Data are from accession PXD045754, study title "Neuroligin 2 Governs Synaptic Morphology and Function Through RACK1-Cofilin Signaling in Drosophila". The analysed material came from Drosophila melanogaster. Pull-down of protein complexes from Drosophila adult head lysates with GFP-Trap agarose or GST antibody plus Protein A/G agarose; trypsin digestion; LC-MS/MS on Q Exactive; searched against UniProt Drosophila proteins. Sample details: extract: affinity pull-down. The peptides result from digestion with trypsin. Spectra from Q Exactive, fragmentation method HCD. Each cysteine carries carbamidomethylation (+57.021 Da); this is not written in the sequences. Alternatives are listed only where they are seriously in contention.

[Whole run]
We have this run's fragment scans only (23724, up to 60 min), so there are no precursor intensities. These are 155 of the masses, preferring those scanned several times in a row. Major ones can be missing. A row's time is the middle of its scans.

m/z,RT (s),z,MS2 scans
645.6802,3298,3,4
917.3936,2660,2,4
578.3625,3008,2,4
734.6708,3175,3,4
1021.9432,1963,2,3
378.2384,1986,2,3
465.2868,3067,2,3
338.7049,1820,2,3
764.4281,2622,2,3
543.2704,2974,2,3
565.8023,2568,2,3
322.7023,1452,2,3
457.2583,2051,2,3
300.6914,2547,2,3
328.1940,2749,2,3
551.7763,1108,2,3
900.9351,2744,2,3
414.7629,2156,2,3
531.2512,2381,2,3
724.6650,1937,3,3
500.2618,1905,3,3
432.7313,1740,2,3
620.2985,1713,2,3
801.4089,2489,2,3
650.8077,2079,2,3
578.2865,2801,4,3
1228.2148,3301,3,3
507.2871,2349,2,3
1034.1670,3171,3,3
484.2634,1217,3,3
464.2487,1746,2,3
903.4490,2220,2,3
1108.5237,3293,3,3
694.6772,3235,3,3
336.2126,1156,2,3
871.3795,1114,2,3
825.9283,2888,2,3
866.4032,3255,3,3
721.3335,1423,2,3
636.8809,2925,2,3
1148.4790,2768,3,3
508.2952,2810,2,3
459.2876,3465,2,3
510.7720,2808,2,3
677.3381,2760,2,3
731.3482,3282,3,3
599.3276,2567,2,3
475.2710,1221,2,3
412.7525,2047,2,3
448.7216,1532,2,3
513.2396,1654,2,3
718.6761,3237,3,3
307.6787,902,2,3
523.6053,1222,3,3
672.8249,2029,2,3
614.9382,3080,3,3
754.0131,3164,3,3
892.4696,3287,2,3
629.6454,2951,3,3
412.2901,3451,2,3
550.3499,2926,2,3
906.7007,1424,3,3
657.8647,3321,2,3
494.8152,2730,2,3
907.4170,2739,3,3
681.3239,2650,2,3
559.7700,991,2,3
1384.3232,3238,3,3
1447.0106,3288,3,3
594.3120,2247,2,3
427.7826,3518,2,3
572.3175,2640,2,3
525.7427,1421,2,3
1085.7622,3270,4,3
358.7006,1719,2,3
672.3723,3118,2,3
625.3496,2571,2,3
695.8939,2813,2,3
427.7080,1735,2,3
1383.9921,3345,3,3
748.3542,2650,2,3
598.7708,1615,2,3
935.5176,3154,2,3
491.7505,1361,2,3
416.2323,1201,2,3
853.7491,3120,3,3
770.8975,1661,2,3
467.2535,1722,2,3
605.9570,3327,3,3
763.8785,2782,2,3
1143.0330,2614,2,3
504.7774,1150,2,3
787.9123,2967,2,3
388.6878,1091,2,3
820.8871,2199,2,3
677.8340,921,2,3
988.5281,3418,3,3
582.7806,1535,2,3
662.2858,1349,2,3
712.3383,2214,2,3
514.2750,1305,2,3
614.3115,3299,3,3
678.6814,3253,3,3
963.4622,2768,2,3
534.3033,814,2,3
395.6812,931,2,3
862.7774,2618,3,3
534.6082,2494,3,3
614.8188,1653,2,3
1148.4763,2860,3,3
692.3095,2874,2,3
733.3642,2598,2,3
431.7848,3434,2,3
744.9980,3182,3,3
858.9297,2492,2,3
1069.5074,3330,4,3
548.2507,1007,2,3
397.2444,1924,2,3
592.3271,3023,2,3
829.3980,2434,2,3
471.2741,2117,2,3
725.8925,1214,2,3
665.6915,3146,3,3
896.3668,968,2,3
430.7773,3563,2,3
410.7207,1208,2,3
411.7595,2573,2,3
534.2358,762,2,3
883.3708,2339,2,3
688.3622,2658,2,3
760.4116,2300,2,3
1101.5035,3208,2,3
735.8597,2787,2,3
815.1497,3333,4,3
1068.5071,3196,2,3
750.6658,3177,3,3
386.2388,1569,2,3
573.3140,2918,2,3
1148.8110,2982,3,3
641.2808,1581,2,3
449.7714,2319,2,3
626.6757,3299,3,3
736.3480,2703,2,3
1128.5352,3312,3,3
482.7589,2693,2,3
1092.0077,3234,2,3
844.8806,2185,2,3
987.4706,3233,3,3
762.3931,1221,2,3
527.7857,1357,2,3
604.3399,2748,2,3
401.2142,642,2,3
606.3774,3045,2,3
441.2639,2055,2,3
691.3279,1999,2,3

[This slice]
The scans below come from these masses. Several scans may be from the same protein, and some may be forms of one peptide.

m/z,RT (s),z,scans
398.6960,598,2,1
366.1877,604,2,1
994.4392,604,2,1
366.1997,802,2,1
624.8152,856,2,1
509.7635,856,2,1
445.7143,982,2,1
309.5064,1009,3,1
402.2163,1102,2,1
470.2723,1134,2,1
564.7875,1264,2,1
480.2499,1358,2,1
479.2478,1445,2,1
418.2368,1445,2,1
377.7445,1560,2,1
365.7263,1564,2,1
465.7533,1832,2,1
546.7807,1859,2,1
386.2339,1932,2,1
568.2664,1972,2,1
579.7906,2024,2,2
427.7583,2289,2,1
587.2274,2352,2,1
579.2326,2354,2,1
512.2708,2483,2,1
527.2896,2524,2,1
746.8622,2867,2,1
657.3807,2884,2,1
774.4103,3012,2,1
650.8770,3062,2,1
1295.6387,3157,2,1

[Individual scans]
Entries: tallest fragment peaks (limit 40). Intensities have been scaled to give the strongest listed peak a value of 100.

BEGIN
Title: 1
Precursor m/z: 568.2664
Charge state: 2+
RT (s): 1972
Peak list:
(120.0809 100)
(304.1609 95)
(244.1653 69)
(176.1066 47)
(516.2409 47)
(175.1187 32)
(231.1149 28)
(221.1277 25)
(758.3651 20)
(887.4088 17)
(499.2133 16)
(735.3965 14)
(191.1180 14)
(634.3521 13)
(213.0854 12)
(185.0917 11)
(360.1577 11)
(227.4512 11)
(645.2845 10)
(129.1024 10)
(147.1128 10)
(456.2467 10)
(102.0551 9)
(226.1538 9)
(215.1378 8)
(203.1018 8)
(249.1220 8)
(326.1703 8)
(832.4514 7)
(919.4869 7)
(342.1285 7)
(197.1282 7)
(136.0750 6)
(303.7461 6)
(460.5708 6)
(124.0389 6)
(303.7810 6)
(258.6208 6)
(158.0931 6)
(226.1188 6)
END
Sequence: FTELEPDER (99%)
What each peak is: 175.1187 y1, 304.1609 y2, 516.2409 y4, 258.6208 y4++, 645.2845 y5, 758.3651 y6, 887.4088 y7, 249.1220 b2, 158.0931 y1-NH3, 499.2133 y4-NH3, 231.1149 b2-H2O, 360.1577 b3-H2O, 221.1277 a2, 185.0917 internal-PD-CO, 213.0854 internal-PD, 342.1285 internal-EPD, 102.0551 Imm-E, 120.0809 Imm-F

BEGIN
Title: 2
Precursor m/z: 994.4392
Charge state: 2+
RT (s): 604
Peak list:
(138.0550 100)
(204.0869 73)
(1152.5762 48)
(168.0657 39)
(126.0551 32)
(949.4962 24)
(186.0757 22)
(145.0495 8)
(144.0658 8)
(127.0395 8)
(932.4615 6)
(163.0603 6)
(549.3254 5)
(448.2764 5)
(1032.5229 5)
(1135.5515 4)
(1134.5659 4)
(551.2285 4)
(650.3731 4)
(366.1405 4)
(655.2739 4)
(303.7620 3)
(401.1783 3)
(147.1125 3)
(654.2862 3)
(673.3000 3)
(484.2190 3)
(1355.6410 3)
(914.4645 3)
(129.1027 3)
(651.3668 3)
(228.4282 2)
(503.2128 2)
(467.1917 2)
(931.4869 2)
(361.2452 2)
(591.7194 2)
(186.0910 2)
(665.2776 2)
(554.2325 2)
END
Sequence: NANTTSTIK carrying about 1038 Da of N-glycan of unsettled composition (90%)
What each peak is: 147.1125 y1, 361.2452 y3, 448.2764 y4, 549.3254 y5, 650.3731 y6, 401.1783 b4, 129.1027 y1-H2O, 484.2190 b5-H2O, 138.0550 ox HexNAc fragment, 144.0658 ox HexNAc fragment, 168.0657 ox HexNAc-2H2O, 186.0757 ox HexNAc-H2O, 204.0869 ox HexNAc, 366.1405 ox HexHexNAc, 949.4962 Y0, 1152.5762 Y1

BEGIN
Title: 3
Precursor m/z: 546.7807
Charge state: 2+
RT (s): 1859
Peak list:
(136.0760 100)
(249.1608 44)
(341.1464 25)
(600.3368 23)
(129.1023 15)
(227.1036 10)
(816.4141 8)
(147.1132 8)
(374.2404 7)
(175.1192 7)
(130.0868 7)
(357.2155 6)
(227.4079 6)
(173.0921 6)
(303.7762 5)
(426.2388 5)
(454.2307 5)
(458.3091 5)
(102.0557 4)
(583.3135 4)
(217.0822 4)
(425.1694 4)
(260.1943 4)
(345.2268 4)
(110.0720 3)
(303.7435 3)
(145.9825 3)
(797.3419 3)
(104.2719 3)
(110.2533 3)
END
Sequence: YISEPENLK (85%) / something else (15%)
What each peak is: 147.1132 y1, 260.1943 y2, 374.2404 y3, 600.3368 y5, 816.4141 y7, 129.1023 y1-H2O, 130.0868 y1-NH3, 357.2155 y3-NH3, 583.3135 y5-NH3, 249.1608 a2, 217.0822 internal-SE, 227.1036 internal-EP, 341.1464 internal-PEN, 454.2307 internal-PENL, 102.0557 Imm-E, 136.0760 Imm-Y

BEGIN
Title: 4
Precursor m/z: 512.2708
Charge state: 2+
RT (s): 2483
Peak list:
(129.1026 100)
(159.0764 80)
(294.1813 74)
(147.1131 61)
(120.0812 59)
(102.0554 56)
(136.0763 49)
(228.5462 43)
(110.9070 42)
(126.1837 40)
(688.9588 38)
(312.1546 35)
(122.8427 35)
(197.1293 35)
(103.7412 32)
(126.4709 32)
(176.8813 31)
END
Sequence: TGEETVLFK (70%) / something else (30%)
What each peak is: 147.1131 y1, 294.1813 y2, 159.0764 b2, 129.1026 y1-H2O, 102.0554 Imm-E, 120.0812 Imm-F

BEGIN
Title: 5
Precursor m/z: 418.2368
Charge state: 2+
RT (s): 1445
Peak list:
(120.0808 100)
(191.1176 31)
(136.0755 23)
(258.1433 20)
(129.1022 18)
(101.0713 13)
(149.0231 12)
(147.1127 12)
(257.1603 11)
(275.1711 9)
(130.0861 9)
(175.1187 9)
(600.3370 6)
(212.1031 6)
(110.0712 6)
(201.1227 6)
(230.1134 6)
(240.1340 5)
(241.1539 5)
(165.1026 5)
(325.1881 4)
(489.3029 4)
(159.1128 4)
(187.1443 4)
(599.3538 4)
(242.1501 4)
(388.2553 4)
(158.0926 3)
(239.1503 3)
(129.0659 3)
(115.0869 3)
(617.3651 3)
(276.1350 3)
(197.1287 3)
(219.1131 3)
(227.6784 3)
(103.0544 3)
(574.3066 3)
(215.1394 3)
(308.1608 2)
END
Sequence: AFQTIQK (99%)
What each peak is: 147.1127 y1, 275.1711 y2, 388.2553 y3, 489.3029 y4, 617.3651 y5, 219.1131 b2, 129.1022 y1-H2O, 130.0861 y1-NH3, 257.1603 y2-H2O, 258.1433 y2-NH3, 599.3538 y5-H2O, 600.3370 y5-NH3, 191.1176 a2, 187.1443 internal-TI-CO, 197.1287 internal-TI-H2O, 212.1031 internal-QT-H2O, 215.1394 internal-TI, 230.1134 internal-QT, 242.1501 internal-IQ, 276.1350 internal-FQ, 101.0713 Imm-Q, 120.0808 Imm-F

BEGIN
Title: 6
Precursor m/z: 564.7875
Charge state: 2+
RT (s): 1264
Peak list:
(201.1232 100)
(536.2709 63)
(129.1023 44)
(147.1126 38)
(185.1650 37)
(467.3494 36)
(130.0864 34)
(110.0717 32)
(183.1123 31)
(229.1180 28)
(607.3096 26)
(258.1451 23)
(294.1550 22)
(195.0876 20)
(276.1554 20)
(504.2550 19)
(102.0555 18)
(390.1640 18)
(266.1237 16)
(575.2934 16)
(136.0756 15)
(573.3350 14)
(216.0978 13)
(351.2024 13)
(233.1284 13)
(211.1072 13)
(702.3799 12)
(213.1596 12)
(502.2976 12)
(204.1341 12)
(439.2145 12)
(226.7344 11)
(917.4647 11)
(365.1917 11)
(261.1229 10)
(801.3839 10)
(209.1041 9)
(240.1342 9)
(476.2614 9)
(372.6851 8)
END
Sequence: EVVGHAPYEK (99%)
What each peak is: 147.1126 y1, 276.1554 y2, 439.2145 y3, 536.2709 y4, 607.3096 y5, 372.6851 y6++, 801.3839 y7, 229.1180 b2, 129.1023 y1-H2O, 130.0864 y1-NH3, 258.1451 y2-H2O, 211.1072 b2-H2O, 504.2550 b5-H2O, 575.2934 b6-H2O, 102.0555 a1, 201.1232 a2, 195.0876 internal-GH, 209.1041 internal-HA, 233.1284 internal-PY-CO, 261.1229 internal-PY, 266.1237 internal-GHA, 294.1550 internal-VGH, 365.1917 internal-VGHA, 390.1640 internal-PYE, 110.0717 Imm-H, 136.0756 Imm-Y

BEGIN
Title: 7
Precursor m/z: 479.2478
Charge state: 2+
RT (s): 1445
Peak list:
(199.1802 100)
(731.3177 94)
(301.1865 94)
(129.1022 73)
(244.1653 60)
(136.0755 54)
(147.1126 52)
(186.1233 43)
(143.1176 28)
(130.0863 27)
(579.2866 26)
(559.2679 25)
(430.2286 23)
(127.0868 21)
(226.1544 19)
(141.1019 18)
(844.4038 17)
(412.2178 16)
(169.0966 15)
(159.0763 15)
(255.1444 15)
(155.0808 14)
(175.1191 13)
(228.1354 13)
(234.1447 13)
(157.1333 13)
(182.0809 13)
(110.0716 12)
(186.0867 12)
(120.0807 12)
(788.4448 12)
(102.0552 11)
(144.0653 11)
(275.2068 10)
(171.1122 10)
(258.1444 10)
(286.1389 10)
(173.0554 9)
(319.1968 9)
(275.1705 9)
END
Sequence: LIGDEEGPK (99%)
What each peak is: 147.1126 y1, 244.1653 y2, 301.1865 y3, 430.2286 y4, 559.2679 y5, 731.3177 y7, 844.4038 y8, 129.1022 y1-H2O, 130.0863 y1-NH3, 226.1544 y2-H2O, 412.2178 y4-H2O, 199.1802 a2, 127.0868 internal-GP-CO, 143.1176 internal-IG-CO, 155.0808 internal-GP, 171.1122 internal-IG, 173.0554 internal-GD, 286.1389 internal-IGD, 102.0552 Imm-E

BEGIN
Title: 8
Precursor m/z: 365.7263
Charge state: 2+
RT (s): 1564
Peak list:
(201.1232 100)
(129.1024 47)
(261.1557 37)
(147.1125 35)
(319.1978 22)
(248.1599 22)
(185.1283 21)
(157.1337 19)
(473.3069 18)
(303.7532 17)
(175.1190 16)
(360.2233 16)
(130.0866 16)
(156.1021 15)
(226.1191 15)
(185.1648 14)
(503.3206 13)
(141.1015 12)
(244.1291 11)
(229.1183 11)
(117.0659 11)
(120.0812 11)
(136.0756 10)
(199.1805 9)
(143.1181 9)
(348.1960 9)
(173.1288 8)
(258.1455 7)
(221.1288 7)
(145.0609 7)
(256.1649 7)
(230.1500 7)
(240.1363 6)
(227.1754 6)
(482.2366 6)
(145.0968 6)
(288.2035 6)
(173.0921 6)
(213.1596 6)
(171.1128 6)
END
Sequence: SGILVNK (80%) / something else (20%)
What each peak is: 147.1125 y1, 261.1557 y2, 360.2233 y3, 473.3069 y4, 145.0609 b2, 258.1455 b3, 129.1024 y1-H2O, 130.0866 y1-NH3, 244.1291 y2-NH3, 240.1363 b3-H2O, 117.0659 a2, 230.1500 a3

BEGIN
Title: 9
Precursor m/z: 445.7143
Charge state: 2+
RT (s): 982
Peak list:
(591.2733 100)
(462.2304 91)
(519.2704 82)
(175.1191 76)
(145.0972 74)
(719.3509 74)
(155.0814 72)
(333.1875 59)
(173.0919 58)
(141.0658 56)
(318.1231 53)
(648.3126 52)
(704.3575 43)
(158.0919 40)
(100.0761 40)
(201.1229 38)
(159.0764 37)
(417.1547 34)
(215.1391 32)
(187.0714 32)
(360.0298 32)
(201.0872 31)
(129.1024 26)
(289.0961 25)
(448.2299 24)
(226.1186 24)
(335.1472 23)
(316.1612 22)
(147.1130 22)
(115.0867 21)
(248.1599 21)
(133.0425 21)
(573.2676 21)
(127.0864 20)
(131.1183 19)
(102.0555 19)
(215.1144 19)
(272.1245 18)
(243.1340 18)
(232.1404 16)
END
Sequence: ADLEETGR (99%)
What each peak is: 175.1191 y1, 232.1404 y2, 333.1875 y3, 462.2304 y4, 591.2733 y5, 704.3575 y6, 187.0714 b2, 158.0919 y1-NH3, 215.1144 y2-NH3, 316.1612 y3-NH3, 573.2676 y5-H2O, 159.0764 a2, 102.0555 Imm-E

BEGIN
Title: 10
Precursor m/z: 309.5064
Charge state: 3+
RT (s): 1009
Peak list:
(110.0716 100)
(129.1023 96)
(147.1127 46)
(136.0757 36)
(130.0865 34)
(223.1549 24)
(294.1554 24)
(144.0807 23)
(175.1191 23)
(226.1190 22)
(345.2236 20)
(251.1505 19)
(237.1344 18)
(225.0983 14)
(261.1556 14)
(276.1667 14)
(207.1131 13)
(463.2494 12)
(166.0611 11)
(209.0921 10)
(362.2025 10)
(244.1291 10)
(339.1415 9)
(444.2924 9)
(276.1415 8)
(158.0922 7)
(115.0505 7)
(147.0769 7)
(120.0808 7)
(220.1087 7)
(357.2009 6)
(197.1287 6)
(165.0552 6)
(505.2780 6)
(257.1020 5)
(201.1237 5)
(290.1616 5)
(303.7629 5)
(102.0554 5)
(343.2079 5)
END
Sequence: GGVHITTNK (99%)
What each peak is: 147.1127 y1, 261.1556 y2, 362.2025 y3, 463.2494 y4, 357.2009 y6++, 115.0505 b2, 129.1023 y1-H2O, 130.0865 y1-NH3, 244.1291 y2-NH3, 294.1554 internal-GVH, 110.0716 Imm-H

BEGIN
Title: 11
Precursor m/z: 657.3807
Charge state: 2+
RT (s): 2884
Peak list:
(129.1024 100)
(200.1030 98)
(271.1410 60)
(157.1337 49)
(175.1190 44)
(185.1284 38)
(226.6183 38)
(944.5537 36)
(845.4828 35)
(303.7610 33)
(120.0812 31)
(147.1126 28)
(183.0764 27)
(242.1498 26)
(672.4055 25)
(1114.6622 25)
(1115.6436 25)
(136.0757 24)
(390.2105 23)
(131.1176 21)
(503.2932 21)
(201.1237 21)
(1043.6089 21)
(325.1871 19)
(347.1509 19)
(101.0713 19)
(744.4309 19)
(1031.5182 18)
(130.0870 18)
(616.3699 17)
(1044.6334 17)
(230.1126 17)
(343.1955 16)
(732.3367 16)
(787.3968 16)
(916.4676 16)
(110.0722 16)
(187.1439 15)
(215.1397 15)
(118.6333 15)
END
Sequence: AQAVVTQILSQR (99%)
What each peak is: 175.1190 y1, 390.2105 y3, 503.2932 y4, 616.3699 y5, 744.4309 y6, 845.4828 y7, 944.5537 y8, 1043.6089 y9, 1114.6622 y10, 200.1030 b2, 271.1410 b3, 183.0764 b2-NH3, 325.1871 internal-TQI-H2O, 343.1955 internal-TQI, 101.0713 Imm-Q

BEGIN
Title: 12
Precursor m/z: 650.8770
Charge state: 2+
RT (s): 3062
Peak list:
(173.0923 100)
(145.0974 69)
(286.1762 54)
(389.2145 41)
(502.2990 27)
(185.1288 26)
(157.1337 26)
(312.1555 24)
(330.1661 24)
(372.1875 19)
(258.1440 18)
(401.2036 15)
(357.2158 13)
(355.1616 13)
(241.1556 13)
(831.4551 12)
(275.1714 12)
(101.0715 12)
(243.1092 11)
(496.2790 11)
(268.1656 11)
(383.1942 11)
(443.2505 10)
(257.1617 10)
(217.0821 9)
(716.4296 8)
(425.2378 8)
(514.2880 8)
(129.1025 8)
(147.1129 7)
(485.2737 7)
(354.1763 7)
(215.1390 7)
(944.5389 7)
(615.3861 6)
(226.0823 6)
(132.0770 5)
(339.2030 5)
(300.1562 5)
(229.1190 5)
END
Sequence: TALAIDTIINQK (99%)
What each peak is: 147.1129 y1, 275.1714 y2, 389.2145 y3, 502.2990 y4, 615.3861 y5, 716.4296 y6, 831.4551 y7, 944.5389 y8, 173.0923 b2, 286.1762 b3, 357.2158 b4, 129.1025 y1-H2O, 257.1617 y2-H2O, 258.1440 y2-NH3, 372.1875 y3-NH3, 485.2737 y4-NH3, 268.1656 b3-H2O, 339.2030 b4-H2O, 145.0974 a2, 157.1337 internal-AL-CO, 185.1288 internal-AL, 215.1390 internal-TI, 217.0821 internal-DT, 229.1190 internal-ID, 243.1092 internal-NQ, 300.1562 internal-AID, 312.1555 internal-IDT-H2O, 330.1661 internal-IDT, 401.2036 internal-AIDT, 443.2505 internal-IDTI, 101.0715 Imm-Q

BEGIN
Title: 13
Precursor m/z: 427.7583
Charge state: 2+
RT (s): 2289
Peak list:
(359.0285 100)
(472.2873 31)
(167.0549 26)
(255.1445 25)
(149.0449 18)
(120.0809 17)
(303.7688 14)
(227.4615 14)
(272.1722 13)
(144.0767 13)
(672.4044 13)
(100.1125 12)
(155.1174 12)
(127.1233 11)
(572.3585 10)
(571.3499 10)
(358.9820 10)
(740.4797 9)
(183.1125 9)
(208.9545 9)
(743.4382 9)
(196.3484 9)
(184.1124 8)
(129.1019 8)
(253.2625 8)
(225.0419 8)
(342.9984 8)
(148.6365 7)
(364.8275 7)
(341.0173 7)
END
Sequence: no peptide assigned

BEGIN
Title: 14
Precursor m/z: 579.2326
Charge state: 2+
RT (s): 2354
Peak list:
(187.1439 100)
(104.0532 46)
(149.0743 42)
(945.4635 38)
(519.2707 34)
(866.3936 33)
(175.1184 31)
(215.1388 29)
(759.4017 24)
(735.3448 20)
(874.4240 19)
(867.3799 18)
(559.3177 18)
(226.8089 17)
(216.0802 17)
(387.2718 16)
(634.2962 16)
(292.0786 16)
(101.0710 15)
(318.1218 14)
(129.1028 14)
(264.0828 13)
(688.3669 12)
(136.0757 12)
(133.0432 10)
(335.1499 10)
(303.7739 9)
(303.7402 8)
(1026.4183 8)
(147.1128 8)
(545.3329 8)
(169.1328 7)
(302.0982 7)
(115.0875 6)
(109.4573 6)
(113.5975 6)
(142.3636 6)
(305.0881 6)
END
Sequence: MCMTDALCR (99%)
What each peak is: 175.1184 y1, 335.1499 y2, 519.2707 y4, 634.2962 y5, 735.3448 y6, 866.3936 y7, 1026.4183 y8, 292.0786 b2, 318.1218 y2-NH3, 264.0828 a2, 104.0532 Imm-M, 133.0432 Imm-C(cam)

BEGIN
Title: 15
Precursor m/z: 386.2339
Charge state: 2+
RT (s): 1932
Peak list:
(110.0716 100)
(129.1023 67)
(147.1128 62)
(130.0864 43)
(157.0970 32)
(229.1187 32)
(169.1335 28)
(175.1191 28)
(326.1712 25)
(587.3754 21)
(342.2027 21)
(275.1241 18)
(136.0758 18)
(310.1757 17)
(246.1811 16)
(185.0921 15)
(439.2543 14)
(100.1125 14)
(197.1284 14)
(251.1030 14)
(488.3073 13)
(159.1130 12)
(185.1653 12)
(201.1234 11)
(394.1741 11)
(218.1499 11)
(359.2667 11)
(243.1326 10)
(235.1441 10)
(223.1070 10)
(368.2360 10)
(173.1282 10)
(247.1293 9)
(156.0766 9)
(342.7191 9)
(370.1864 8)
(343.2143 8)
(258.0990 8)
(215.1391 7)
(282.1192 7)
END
Sequence: SPVELVK (99%)
What each peak is: 147.1128 y1, 246.1811 y2, 359.2667 y3, 488.3073 y4, 587.3754 y5, 342.7191 y6++, 185.0921 b2, 129.1023 y1-H2O, 130.0864 y1-NH3, 157.0970 a2, 326.1712 internal-PVE, 342.2027 internal-VEL, 439.2543 internal-PVEL

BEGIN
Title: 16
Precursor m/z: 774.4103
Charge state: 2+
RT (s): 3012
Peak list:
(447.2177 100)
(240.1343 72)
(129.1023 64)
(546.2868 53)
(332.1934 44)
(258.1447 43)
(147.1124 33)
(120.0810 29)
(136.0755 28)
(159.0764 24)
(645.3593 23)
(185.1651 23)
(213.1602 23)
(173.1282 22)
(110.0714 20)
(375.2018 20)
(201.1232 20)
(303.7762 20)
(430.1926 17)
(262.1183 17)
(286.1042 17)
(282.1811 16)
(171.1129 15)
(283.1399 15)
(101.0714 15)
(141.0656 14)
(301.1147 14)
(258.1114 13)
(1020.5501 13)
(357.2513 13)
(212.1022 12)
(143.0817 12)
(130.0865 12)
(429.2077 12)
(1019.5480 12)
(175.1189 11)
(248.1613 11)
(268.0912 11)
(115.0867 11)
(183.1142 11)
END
Sequence: GTVAAEGGFLVVN[+0.9840]GQK (98%)
What each peak is: 147.1124 y1, 332.1934 y3, 447.2177 y4, 546.2868 y5, 645.3593 y6, 1019.5480 y10, 159.0764 b2, 258.1447 b3, 129.1023 y1-H2O, 130.0865 y1-NH3, 429.2077 y4-H2O, 430.1926 y4-NH3, 141.0656 b2-H2O, 240.1343 b3-H2O, 115.0867 internal-AA-CO, 143.0817 internal-AA, 171.1129 internal-VA, 173.1282 internal-TV-CO, 183.1142 internal-TV-H2O, 185.1651 internal-LV-CO, 201.1232 internal-TV, 213.1602 internal-LV, 262.1183 internal-GGF, 301.1147 internal-N[+0.9840]GQ, 375.2018 internal-GGFL, 101.0714 Imm-Q, 120.0810 Imm-F, 1020.5501 y10 isotope

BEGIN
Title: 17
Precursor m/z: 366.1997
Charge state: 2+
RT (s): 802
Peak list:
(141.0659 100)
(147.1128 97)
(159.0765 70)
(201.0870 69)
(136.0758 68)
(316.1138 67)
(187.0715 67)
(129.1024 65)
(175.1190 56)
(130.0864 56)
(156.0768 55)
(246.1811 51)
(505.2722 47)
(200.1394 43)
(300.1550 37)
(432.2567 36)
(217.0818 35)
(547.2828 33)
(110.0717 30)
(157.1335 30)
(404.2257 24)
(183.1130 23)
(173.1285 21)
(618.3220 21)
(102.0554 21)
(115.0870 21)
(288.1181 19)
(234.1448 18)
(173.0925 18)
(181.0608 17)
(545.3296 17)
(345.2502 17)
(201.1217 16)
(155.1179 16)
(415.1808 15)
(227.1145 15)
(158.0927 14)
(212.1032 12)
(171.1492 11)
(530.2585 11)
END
Sequence: ADAEVVK (95%)
What each peak is: 147.1128 y1, 246.1811 y2, 345.2502 y3, 545.3296 y5, 187.0715 b2, 129.1024 y1-H2O, 130.0864 y1-NH3, 159.0765 a2, 300.1550 internal-AEV, 316.1138 internal-DAE, 415.1808 internal-DAEV, 102.0554 Imm-E

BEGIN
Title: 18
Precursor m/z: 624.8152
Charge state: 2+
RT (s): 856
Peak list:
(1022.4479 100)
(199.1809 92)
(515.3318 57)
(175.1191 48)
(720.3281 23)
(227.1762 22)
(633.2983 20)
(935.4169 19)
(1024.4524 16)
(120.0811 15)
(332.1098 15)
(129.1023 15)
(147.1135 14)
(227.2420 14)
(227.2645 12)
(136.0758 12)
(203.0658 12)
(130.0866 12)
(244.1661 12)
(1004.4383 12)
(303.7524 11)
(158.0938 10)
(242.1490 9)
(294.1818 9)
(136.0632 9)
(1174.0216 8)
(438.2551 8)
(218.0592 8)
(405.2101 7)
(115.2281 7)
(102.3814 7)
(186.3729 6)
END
Sequence: IISGGTSGSNAER (90%)
What each peak is: 175.1191 y1, 633.2983 y6, 720.3281 y7, 935.4169 y10, 1022.4479 y11, 227.1762 b2, 158.0938 y1-NH3, 1004.4383 y11-H2O, 199.1809 a2

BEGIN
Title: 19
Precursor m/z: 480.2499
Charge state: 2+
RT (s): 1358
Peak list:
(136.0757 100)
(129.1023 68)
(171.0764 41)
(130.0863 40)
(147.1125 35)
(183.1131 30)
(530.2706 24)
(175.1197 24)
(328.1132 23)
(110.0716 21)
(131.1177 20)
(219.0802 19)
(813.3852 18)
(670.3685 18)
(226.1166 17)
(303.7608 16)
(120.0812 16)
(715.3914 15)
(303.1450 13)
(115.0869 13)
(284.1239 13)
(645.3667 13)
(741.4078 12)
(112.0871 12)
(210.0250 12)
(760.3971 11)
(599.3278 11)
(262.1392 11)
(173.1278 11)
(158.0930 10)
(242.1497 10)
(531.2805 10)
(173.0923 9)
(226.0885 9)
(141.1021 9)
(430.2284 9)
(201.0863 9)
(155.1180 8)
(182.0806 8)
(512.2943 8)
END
Sequence: [-17.0265]-QVYRPADK (90%)
What each peak is: 147.1125 y1, 262.1392 y2, 430.2284 y4, 530.2706 b4, 813.3852 b7, 129.1023 y1-H2O, 130.0863 y1-NH3, 183.1131 a2, 284.1239 internal-PAD, 112.0871 Imm-R-NH3, 136.0757 Imm-Y

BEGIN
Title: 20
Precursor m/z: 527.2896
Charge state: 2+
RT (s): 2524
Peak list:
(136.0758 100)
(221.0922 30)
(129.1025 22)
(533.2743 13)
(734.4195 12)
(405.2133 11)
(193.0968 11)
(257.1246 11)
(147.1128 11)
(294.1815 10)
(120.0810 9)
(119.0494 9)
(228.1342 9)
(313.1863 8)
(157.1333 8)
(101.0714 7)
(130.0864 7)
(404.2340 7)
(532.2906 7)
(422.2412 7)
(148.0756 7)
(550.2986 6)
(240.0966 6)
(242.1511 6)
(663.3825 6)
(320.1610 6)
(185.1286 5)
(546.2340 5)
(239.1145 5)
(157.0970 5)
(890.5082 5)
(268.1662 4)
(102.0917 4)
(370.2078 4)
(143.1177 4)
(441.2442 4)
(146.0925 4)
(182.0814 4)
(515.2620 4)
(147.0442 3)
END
Sequence: YGVAIQQFK (99%)
What each peak is: 147.1128 y1, 294.1815 y2, 422.2412 y3, 550.2986 y4, 663.3825 y5, 734.4195 y6, 890.5082 y8, 221.0922 b2, 320.1610 b3, 129.1025 y1-H2O, 130.0864 y1-NH3, 405.2133 y3-NH3, 532.2906 y4-H2O, 533.2743 y4-NH3, 193.0968 a2, 157.0970 internal-GV, 157.1333 internal-AI-CO, 185.1286 internal-AI, 228.1342 internal-GVA, 242.1511 internal-IQ, 257.1246 internal-QQ, 313.1863 internal-AIQ, 370.2078 internal-IQQ, 441.2442 internal-AIQQ, 101.0714 Imm-Q, 120.0810 Imm-F, 136.0758 Imm-Y

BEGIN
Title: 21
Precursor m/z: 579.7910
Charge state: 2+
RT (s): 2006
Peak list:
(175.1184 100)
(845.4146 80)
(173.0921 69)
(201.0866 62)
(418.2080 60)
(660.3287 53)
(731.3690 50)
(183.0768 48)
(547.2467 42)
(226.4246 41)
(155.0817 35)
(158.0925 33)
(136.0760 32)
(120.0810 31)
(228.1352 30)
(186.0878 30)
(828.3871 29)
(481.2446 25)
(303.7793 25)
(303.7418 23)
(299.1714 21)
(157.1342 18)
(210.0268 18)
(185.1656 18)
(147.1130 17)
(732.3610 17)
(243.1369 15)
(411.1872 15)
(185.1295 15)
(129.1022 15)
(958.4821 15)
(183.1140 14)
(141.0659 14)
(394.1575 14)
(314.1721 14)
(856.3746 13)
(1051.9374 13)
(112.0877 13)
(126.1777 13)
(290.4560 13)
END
Sequence: EAINALEAGDR (99%)
What each peak is: 175.1184 y1, 418.2080 y4, 547.2467 y5, 660.3287 y6, 731.3690 y7, 845.4146 y8, 958.4821 y9, 201.0866 b2, 314.1721 b3, 158.0925 y1-NH3, 828.3871 y8-NH3, 183.0768 b2-H2O, 411.1872 b4-NH3, 481.2446 b5-H2O, 173.0921 a2, 157.1342 internal-AI-CO, 185.1295 internal-AI, 186.0878 internal-NA, 228.1352 internal-IN, 299.1714 internal-AIN, 112.0877 Imm-R-NH3

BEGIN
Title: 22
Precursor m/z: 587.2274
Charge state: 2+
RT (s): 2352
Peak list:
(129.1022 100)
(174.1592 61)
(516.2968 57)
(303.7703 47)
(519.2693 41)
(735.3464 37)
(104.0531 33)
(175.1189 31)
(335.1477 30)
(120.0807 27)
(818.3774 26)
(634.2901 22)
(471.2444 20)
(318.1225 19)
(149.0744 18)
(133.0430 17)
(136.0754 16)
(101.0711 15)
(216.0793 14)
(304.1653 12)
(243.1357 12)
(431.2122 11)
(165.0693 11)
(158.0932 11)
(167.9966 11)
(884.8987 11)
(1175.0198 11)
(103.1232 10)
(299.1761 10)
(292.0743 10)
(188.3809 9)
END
Against scan 14, the neutral mass is about 15.99 Da heavier. The peaks in common include that scan's b2, y1, y2, y4, y5 and y6.
Sequence: MCM[+15.9949]TDALCR (90%) / M[+15.9949]CMTDALCR (10%)
The doubt is over which residue is modified.
What each peak is (top candidate): 175.1189 y1, 335.1477 y2, 519.2693 y4, 634.2901 y5, 735.3464 y6, 292.0743 b2, 158.0932 y1-NH3, 318.1225 y2-NH3, 431.2122 y3-NH3, 818.3774 y7-CH4SO, 104.0531 Imm-M, 133.0430 Imm-C(cam)

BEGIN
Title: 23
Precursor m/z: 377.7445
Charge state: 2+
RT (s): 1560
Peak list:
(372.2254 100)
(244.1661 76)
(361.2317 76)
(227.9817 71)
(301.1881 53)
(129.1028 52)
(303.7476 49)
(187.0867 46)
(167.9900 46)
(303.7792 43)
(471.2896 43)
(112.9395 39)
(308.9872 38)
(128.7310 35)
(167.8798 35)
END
Sequence: IAVVAGPK (99%)
What each peak is: 244.1661 y2, 301.1881 y3, 372.2254 y4, 471.2896 y5, 129.1028 y1-H2O

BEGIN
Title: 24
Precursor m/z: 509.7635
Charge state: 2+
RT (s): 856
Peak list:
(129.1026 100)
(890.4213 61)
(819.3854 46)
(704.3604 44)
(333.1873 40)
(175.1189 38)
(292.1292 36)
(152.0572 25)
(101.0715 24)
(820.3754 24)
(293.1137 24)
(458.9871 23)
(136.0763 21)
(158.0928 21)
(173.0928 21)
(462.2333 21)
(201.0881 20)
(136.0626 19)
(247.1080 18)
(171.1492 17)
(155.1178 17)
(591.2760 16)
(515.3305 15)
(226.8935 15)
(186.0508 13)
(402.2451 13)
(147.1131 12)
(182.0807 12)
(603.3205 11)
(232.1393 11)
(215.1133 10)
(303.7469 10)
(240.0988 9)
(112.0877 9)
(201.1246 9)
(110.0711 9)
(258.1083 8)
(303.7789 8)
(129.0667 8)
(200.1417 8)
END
Compared with scan 9, the neutral mass is about 128.10 Da heavier. Recurring here: that scan's y1, y2, y3, y4, y5 and y6.
Sequence: KADLEETGR (99%)
What each peak is: 175.1189 y1, 232.1393 y2, 333.1873 y3, 462.2333 y4, 591.2760 y5, 704.3604 y6, 819.3854 y7, 890.4213 y8, 200.1417 b2, 158.0928 y1-NH3, 215.1133 y2-NH3, 112.0877 Imm-R-NH3

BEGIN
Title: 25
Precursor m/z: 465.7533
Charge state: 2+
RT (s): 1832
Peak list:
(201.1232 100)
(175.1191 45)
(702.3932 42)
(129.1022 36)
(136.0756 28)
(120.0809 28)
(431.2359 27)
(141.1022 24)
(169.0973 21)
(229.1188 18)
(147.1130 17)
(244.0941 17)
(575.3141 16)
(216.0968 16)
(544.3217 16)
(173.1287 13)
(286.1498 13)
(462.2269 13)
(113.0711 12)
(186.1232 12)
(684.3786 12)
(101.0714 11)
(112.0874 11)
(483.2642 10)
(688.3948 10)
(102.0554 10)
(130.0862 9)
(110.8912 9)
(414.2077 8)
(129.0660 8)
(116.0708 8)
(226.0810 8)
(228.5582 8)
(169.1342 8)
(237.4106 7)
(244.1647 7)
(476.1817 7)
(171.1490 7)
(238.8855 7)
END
Sequence: DLGTLGAQR (80%) / something else (20%)
What each peak is: 175.1191 y1, 431.2359 y4, 544.3217 y5, 702.3932 y7, 229.1188 b2, 286.1498 y2-NH3, 414.2077 y4-NH3, 684.3786 y7-H2O, 201.1232 a2, 129.0660 internal-GA, 101.0714 Imm-Q, 112.0874 Imm-R-NH3

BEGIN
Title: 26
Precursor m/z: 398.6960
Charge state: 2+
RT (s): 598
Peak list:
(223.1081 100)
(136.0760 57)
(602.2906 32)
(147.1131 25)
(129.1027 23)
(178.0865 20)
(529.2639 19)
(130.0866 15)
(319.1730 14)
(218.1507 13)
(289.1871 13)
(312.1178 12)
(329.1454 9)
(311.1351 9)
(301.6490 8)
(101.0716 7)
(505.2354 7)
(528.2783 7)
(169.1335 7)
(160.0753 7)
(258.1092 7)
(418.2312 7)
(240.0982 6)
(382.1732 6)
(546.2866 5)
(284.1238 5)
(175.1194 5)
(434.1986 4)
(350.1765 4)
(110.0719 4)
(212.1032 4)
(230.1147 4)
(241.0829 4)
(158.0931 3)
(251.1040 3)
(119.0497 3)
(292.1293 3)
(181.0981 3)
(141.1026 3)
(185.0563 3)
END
Sequence: SYQEAAK (99%)
What each peak is: 147.1131 y1, 218.1507 y2, 289.1871 y3, 418.2312 y4, 546.2866 y5, 251.1040 b2, 129.1027 y1-H2O, 130.0866 y1-NH3, 528.2783 y5-H2O, 529.2639 y5-NH3, 223.1081 a2, 230.1147 internal-QE-CO, 240.0982 internal-QE-H2O, 258.1092 internal-QE, 292.1293 internal-YQ, 311.1351 internal-QEA-H2O, 329.1454 internal-QEA, 101.0716 Imm-Q, 136.0760 Imm-Y

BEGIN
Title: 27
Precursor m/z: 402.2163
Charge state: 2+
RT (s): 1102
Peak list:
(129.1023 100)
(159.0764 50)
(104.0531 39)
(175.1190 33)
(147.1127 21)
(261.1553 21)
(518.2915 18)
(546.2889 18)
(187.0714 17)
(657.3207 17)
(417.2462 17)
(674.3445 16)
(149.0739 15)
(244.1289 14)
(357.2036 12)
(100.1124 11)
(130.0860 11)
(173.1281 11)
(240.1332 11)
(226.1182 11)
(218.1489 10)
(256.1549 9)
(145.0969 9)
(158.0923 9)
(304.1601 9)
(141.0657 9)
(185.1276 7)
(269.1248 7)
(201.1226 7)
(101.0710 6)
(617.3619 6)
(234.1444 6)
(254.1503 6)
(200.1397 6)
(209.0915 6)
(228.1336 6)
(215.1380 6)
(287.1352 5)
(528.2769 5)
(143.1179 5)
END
Sequence: DAVGSLNK (98%)
What each peak is: 147.1127 y1, 261.1553 y2, 518.2915 y5, 617.3619 y6, 187.0714 b2, 657.3207 b7, 129.1023 y1-H2O, 130.0860 y1-NH3, 244.1289 y2-NH3, 159.0764 a2, 228.1336 internal-AVG

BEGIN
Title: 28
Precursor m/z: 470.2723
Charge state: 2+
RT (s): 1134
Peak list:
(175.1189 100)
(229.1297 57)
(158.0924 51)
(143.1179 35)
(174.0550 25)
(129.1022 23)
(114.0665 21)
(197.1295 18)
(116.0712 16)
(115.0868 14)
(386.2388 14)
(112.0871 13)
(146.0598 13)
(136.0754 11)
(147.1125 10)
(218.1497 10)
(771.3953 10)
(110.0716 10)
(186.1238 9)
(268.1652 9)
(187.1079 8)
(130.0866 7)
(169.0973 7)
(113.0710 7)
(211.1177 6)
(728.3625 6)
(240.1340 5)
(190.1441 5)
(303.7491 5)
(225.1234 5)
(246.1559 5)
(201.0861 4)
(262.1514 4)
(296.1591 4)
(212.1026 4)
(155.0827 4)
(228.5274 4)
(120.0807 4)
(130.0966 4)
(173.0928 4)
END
Sequence: no reliable match

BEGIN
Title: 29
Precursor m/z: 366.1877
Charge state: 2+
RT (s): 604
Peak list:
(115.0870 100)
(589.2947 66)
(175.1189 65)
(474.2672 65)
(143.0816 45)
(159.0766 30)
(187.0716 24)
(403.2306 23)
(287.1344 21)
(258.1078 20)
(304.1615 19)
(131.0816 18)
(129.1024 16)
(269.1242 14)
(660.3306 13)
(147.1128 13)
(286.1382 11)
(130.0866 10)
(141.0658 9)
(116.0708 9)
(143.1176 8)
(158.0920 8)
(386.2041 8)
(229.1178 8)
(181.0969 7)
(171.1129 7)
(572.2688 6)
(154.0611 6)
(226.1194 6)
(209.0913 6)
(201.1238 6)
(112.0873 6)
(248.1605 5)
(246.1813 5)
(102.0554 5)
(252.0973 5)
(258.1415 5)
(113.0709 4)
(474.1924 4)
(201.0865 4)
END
Sequence: AADAVER (99%)
What each peak is: 175.1189 y1, 304.1615 y2, 403.2306 y3, 474.2672 y4, 589.2947 y5, 660.3306 y6, 143.0816 b2, 258.1078 b3, 158.0920 y1-NH3, 287.1344 y2-NH3, 386.2041 y3-NH3, 572.2688 y5-NH3, 115.0870 a2, 143.1176 internal-AV-CO, 159.0766 internal-AD-CO, 171.1129 internal-AV, 187.0716 internal-AD, 201.1238 internal-VE-CO, 229.1178 internal-VE, 286.1382 internal-DAV, 102.0554 Imm-E, 112.0873 Imm-R-NH3

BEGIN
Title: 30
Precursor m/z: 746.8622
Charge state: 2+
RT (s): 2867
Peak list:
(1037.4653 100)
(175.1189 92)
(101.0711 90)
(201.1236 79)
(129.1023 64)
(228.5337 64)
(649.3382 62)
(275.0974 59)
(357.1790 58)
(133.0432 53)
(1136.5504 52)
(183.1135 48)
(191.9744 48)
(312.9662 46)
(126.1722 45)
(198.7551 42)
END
Sequence: IDQVCIDNNVFR (85%) / something else (15%)
What each peak is: 175.1189 y1, 649.3382 y5, 1037.4653 y8, 1136.5504 y9, 357.1790 b3, 201.1236 a2, 101.0711 Imm-Q, 133.0432 Imm-C(cam)

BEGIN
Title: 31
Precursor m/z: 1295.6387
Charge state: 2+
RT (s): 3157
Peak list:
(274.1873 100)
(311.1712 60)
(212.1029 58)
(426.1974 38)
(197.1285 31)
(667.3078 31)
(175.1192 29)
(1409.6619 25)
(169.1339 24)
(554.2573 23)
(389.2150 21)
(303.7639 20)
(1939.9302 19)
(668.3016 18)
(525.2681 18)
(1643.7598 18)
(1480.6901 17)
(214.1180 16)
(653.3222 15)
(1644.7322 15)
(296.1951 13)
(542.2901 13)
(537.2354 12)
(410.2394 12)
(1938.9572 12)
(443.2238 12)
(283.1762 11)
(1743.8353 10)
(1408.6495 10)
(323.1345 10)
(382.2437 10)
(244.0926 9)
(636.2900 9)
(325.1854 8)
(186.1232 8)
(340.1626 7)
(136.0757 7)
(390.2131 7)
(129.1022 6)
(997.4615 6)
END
Sequence: VPNVDQPVVYAPVSELTDYDDVR (90%)
What each peak is: 175.1192 y1, 274.1873 y2, 389.2150 y3, 667.3078 y5, 1408.6495 y12, 197.1285 b2, 311.1712 b3, 410.2394 b4, 525.2681 b5, 653.3222 b6, 169.1339 a2, 283.1762 a3, 382.2437 a4, 186.1232 internal-NV-CO, 212.1029 internal-PN, 214.1180 internal-NV, 244.0926 internal-DQ, 296.1951 internal-PVV, 325.1854 internal-QPV, 426.1974 internal-PNVD, 554.2573 internal-PNVDQ, 136.0757 Imm-Y

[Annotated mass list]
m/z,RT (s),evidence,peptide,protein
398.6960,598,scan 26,SYQEAAK,Dip-B
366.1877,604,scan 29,AADAVER,Dip-B
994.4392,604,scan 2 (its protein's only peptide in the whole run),NANTTSTIK carrying about 1038 Da of N-glycan of unsettled composition,vir-1 (rests on one peptide)
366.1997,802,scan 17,ADAEVVK,ScsbetaG
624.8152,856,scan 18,IISGGTSGSNAER,Sdb
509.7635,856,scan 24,KADLEETGR,blw
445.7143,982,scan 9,ADLEETGR,blw
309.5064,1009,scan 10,GGVHITTNK,ScsbetaG
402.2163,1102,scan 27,DAVGSLNK,Rpn10
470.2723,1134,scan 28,unknown,-
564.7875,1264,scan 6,EVVGHAPYEK,RpL36
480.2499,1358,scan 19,[-17.0265]-QVYRPADK,Sdb
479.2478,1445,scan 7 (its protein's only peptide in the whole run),LIGDEEGPK,Fundc1 (rests on one peptide)
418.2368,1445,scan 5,AFQTIQK,clu
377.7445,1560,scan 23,IAVVAGPK,Inx2
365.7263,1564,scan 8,SGILVNK (uncertain),"ScsbetaG, if the peptide is right"
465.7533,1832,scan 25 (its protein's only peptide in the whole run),DLGTLGAQR (uncertain),"BcDNA.GH06032 (Q9Y139), if the peptide is right (rests on one peptide)"
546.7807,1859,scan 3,YISEPENLK,Mo25
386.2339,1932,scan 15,SPVELVK,Mo25
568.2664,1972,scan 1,FTELEPDER,Inx2
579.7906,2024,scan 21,EAINALEAGDR,Mo25
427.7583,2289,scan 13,unknown,-
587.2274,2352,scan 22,MCM[+15.9949]TDALCR (site uncertain),Dip-B
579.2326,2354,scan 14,MCMTDALCR,Dip-B
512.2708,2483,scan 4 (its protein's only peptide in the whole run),TGEETVLFK (uncertain),"Orp8, if the peptide is right (rests on one peptide)"
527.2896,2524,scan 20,YGVAIQQFK,ScsbetaG
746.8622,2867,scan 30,IDQVCIDNNVFR,Inx2
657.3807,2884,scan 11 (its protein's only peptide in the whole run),AQAVVTQILSQR,Drat (rests on one peptide)
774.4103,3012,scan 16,GTVAAEGGFLVVN[+0.9840]GQK,Gapdh1 (or a close relative)
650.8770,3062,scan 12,TALAIDTIINQK,blw
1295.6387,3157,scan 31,VPNVDQPVVYAPVSELTDYDDVR,Dip-B

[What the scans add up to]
- Scans 1, 23 and 30: 3 peptides of Innexin inx2 (Inx2, Q9V427). These scans cover residues 14-25, 216-224 and 290-297 of its 367 residues.
- Scans 3, 15 and 21: 3 peptides of Protein Mo25 (Mo25, P91891). These scans cover residues 10-16, 20-30 and 249-257 of its 339 residues.
- Scans 9, 12 and 24: 3 peptides of ATP synthase subunit alpha, mitochondrial (blw, P35381). These scans cover residues 64-72 and 218-229 of its 552 residues.
- Scans 10, 17 and 20: 3 peptides of Succinate--CoA ligase [GDP-forming] subunit beta, mitochondrial (ScsbetaG, Q9V470). These scans cover residues 37-45, 52-58 and 87-95 of its 416 residues. Scan 8 may belong here too.
- Scans 14, 22, 26, 29 and 31: 4 peptides of Dipeptidase B, isoform A (Dip-B, Q9VFQ9). These scans cover residues 60-89, 225-231 and 344-352 of its 508 residues.
- Scans 18 and 19: 2 peptides of SAXO downstream of blistered (Sdb, A1Z9M5). These scans cover residues 1047-1054 and 3879-3891 of its 4012 residues.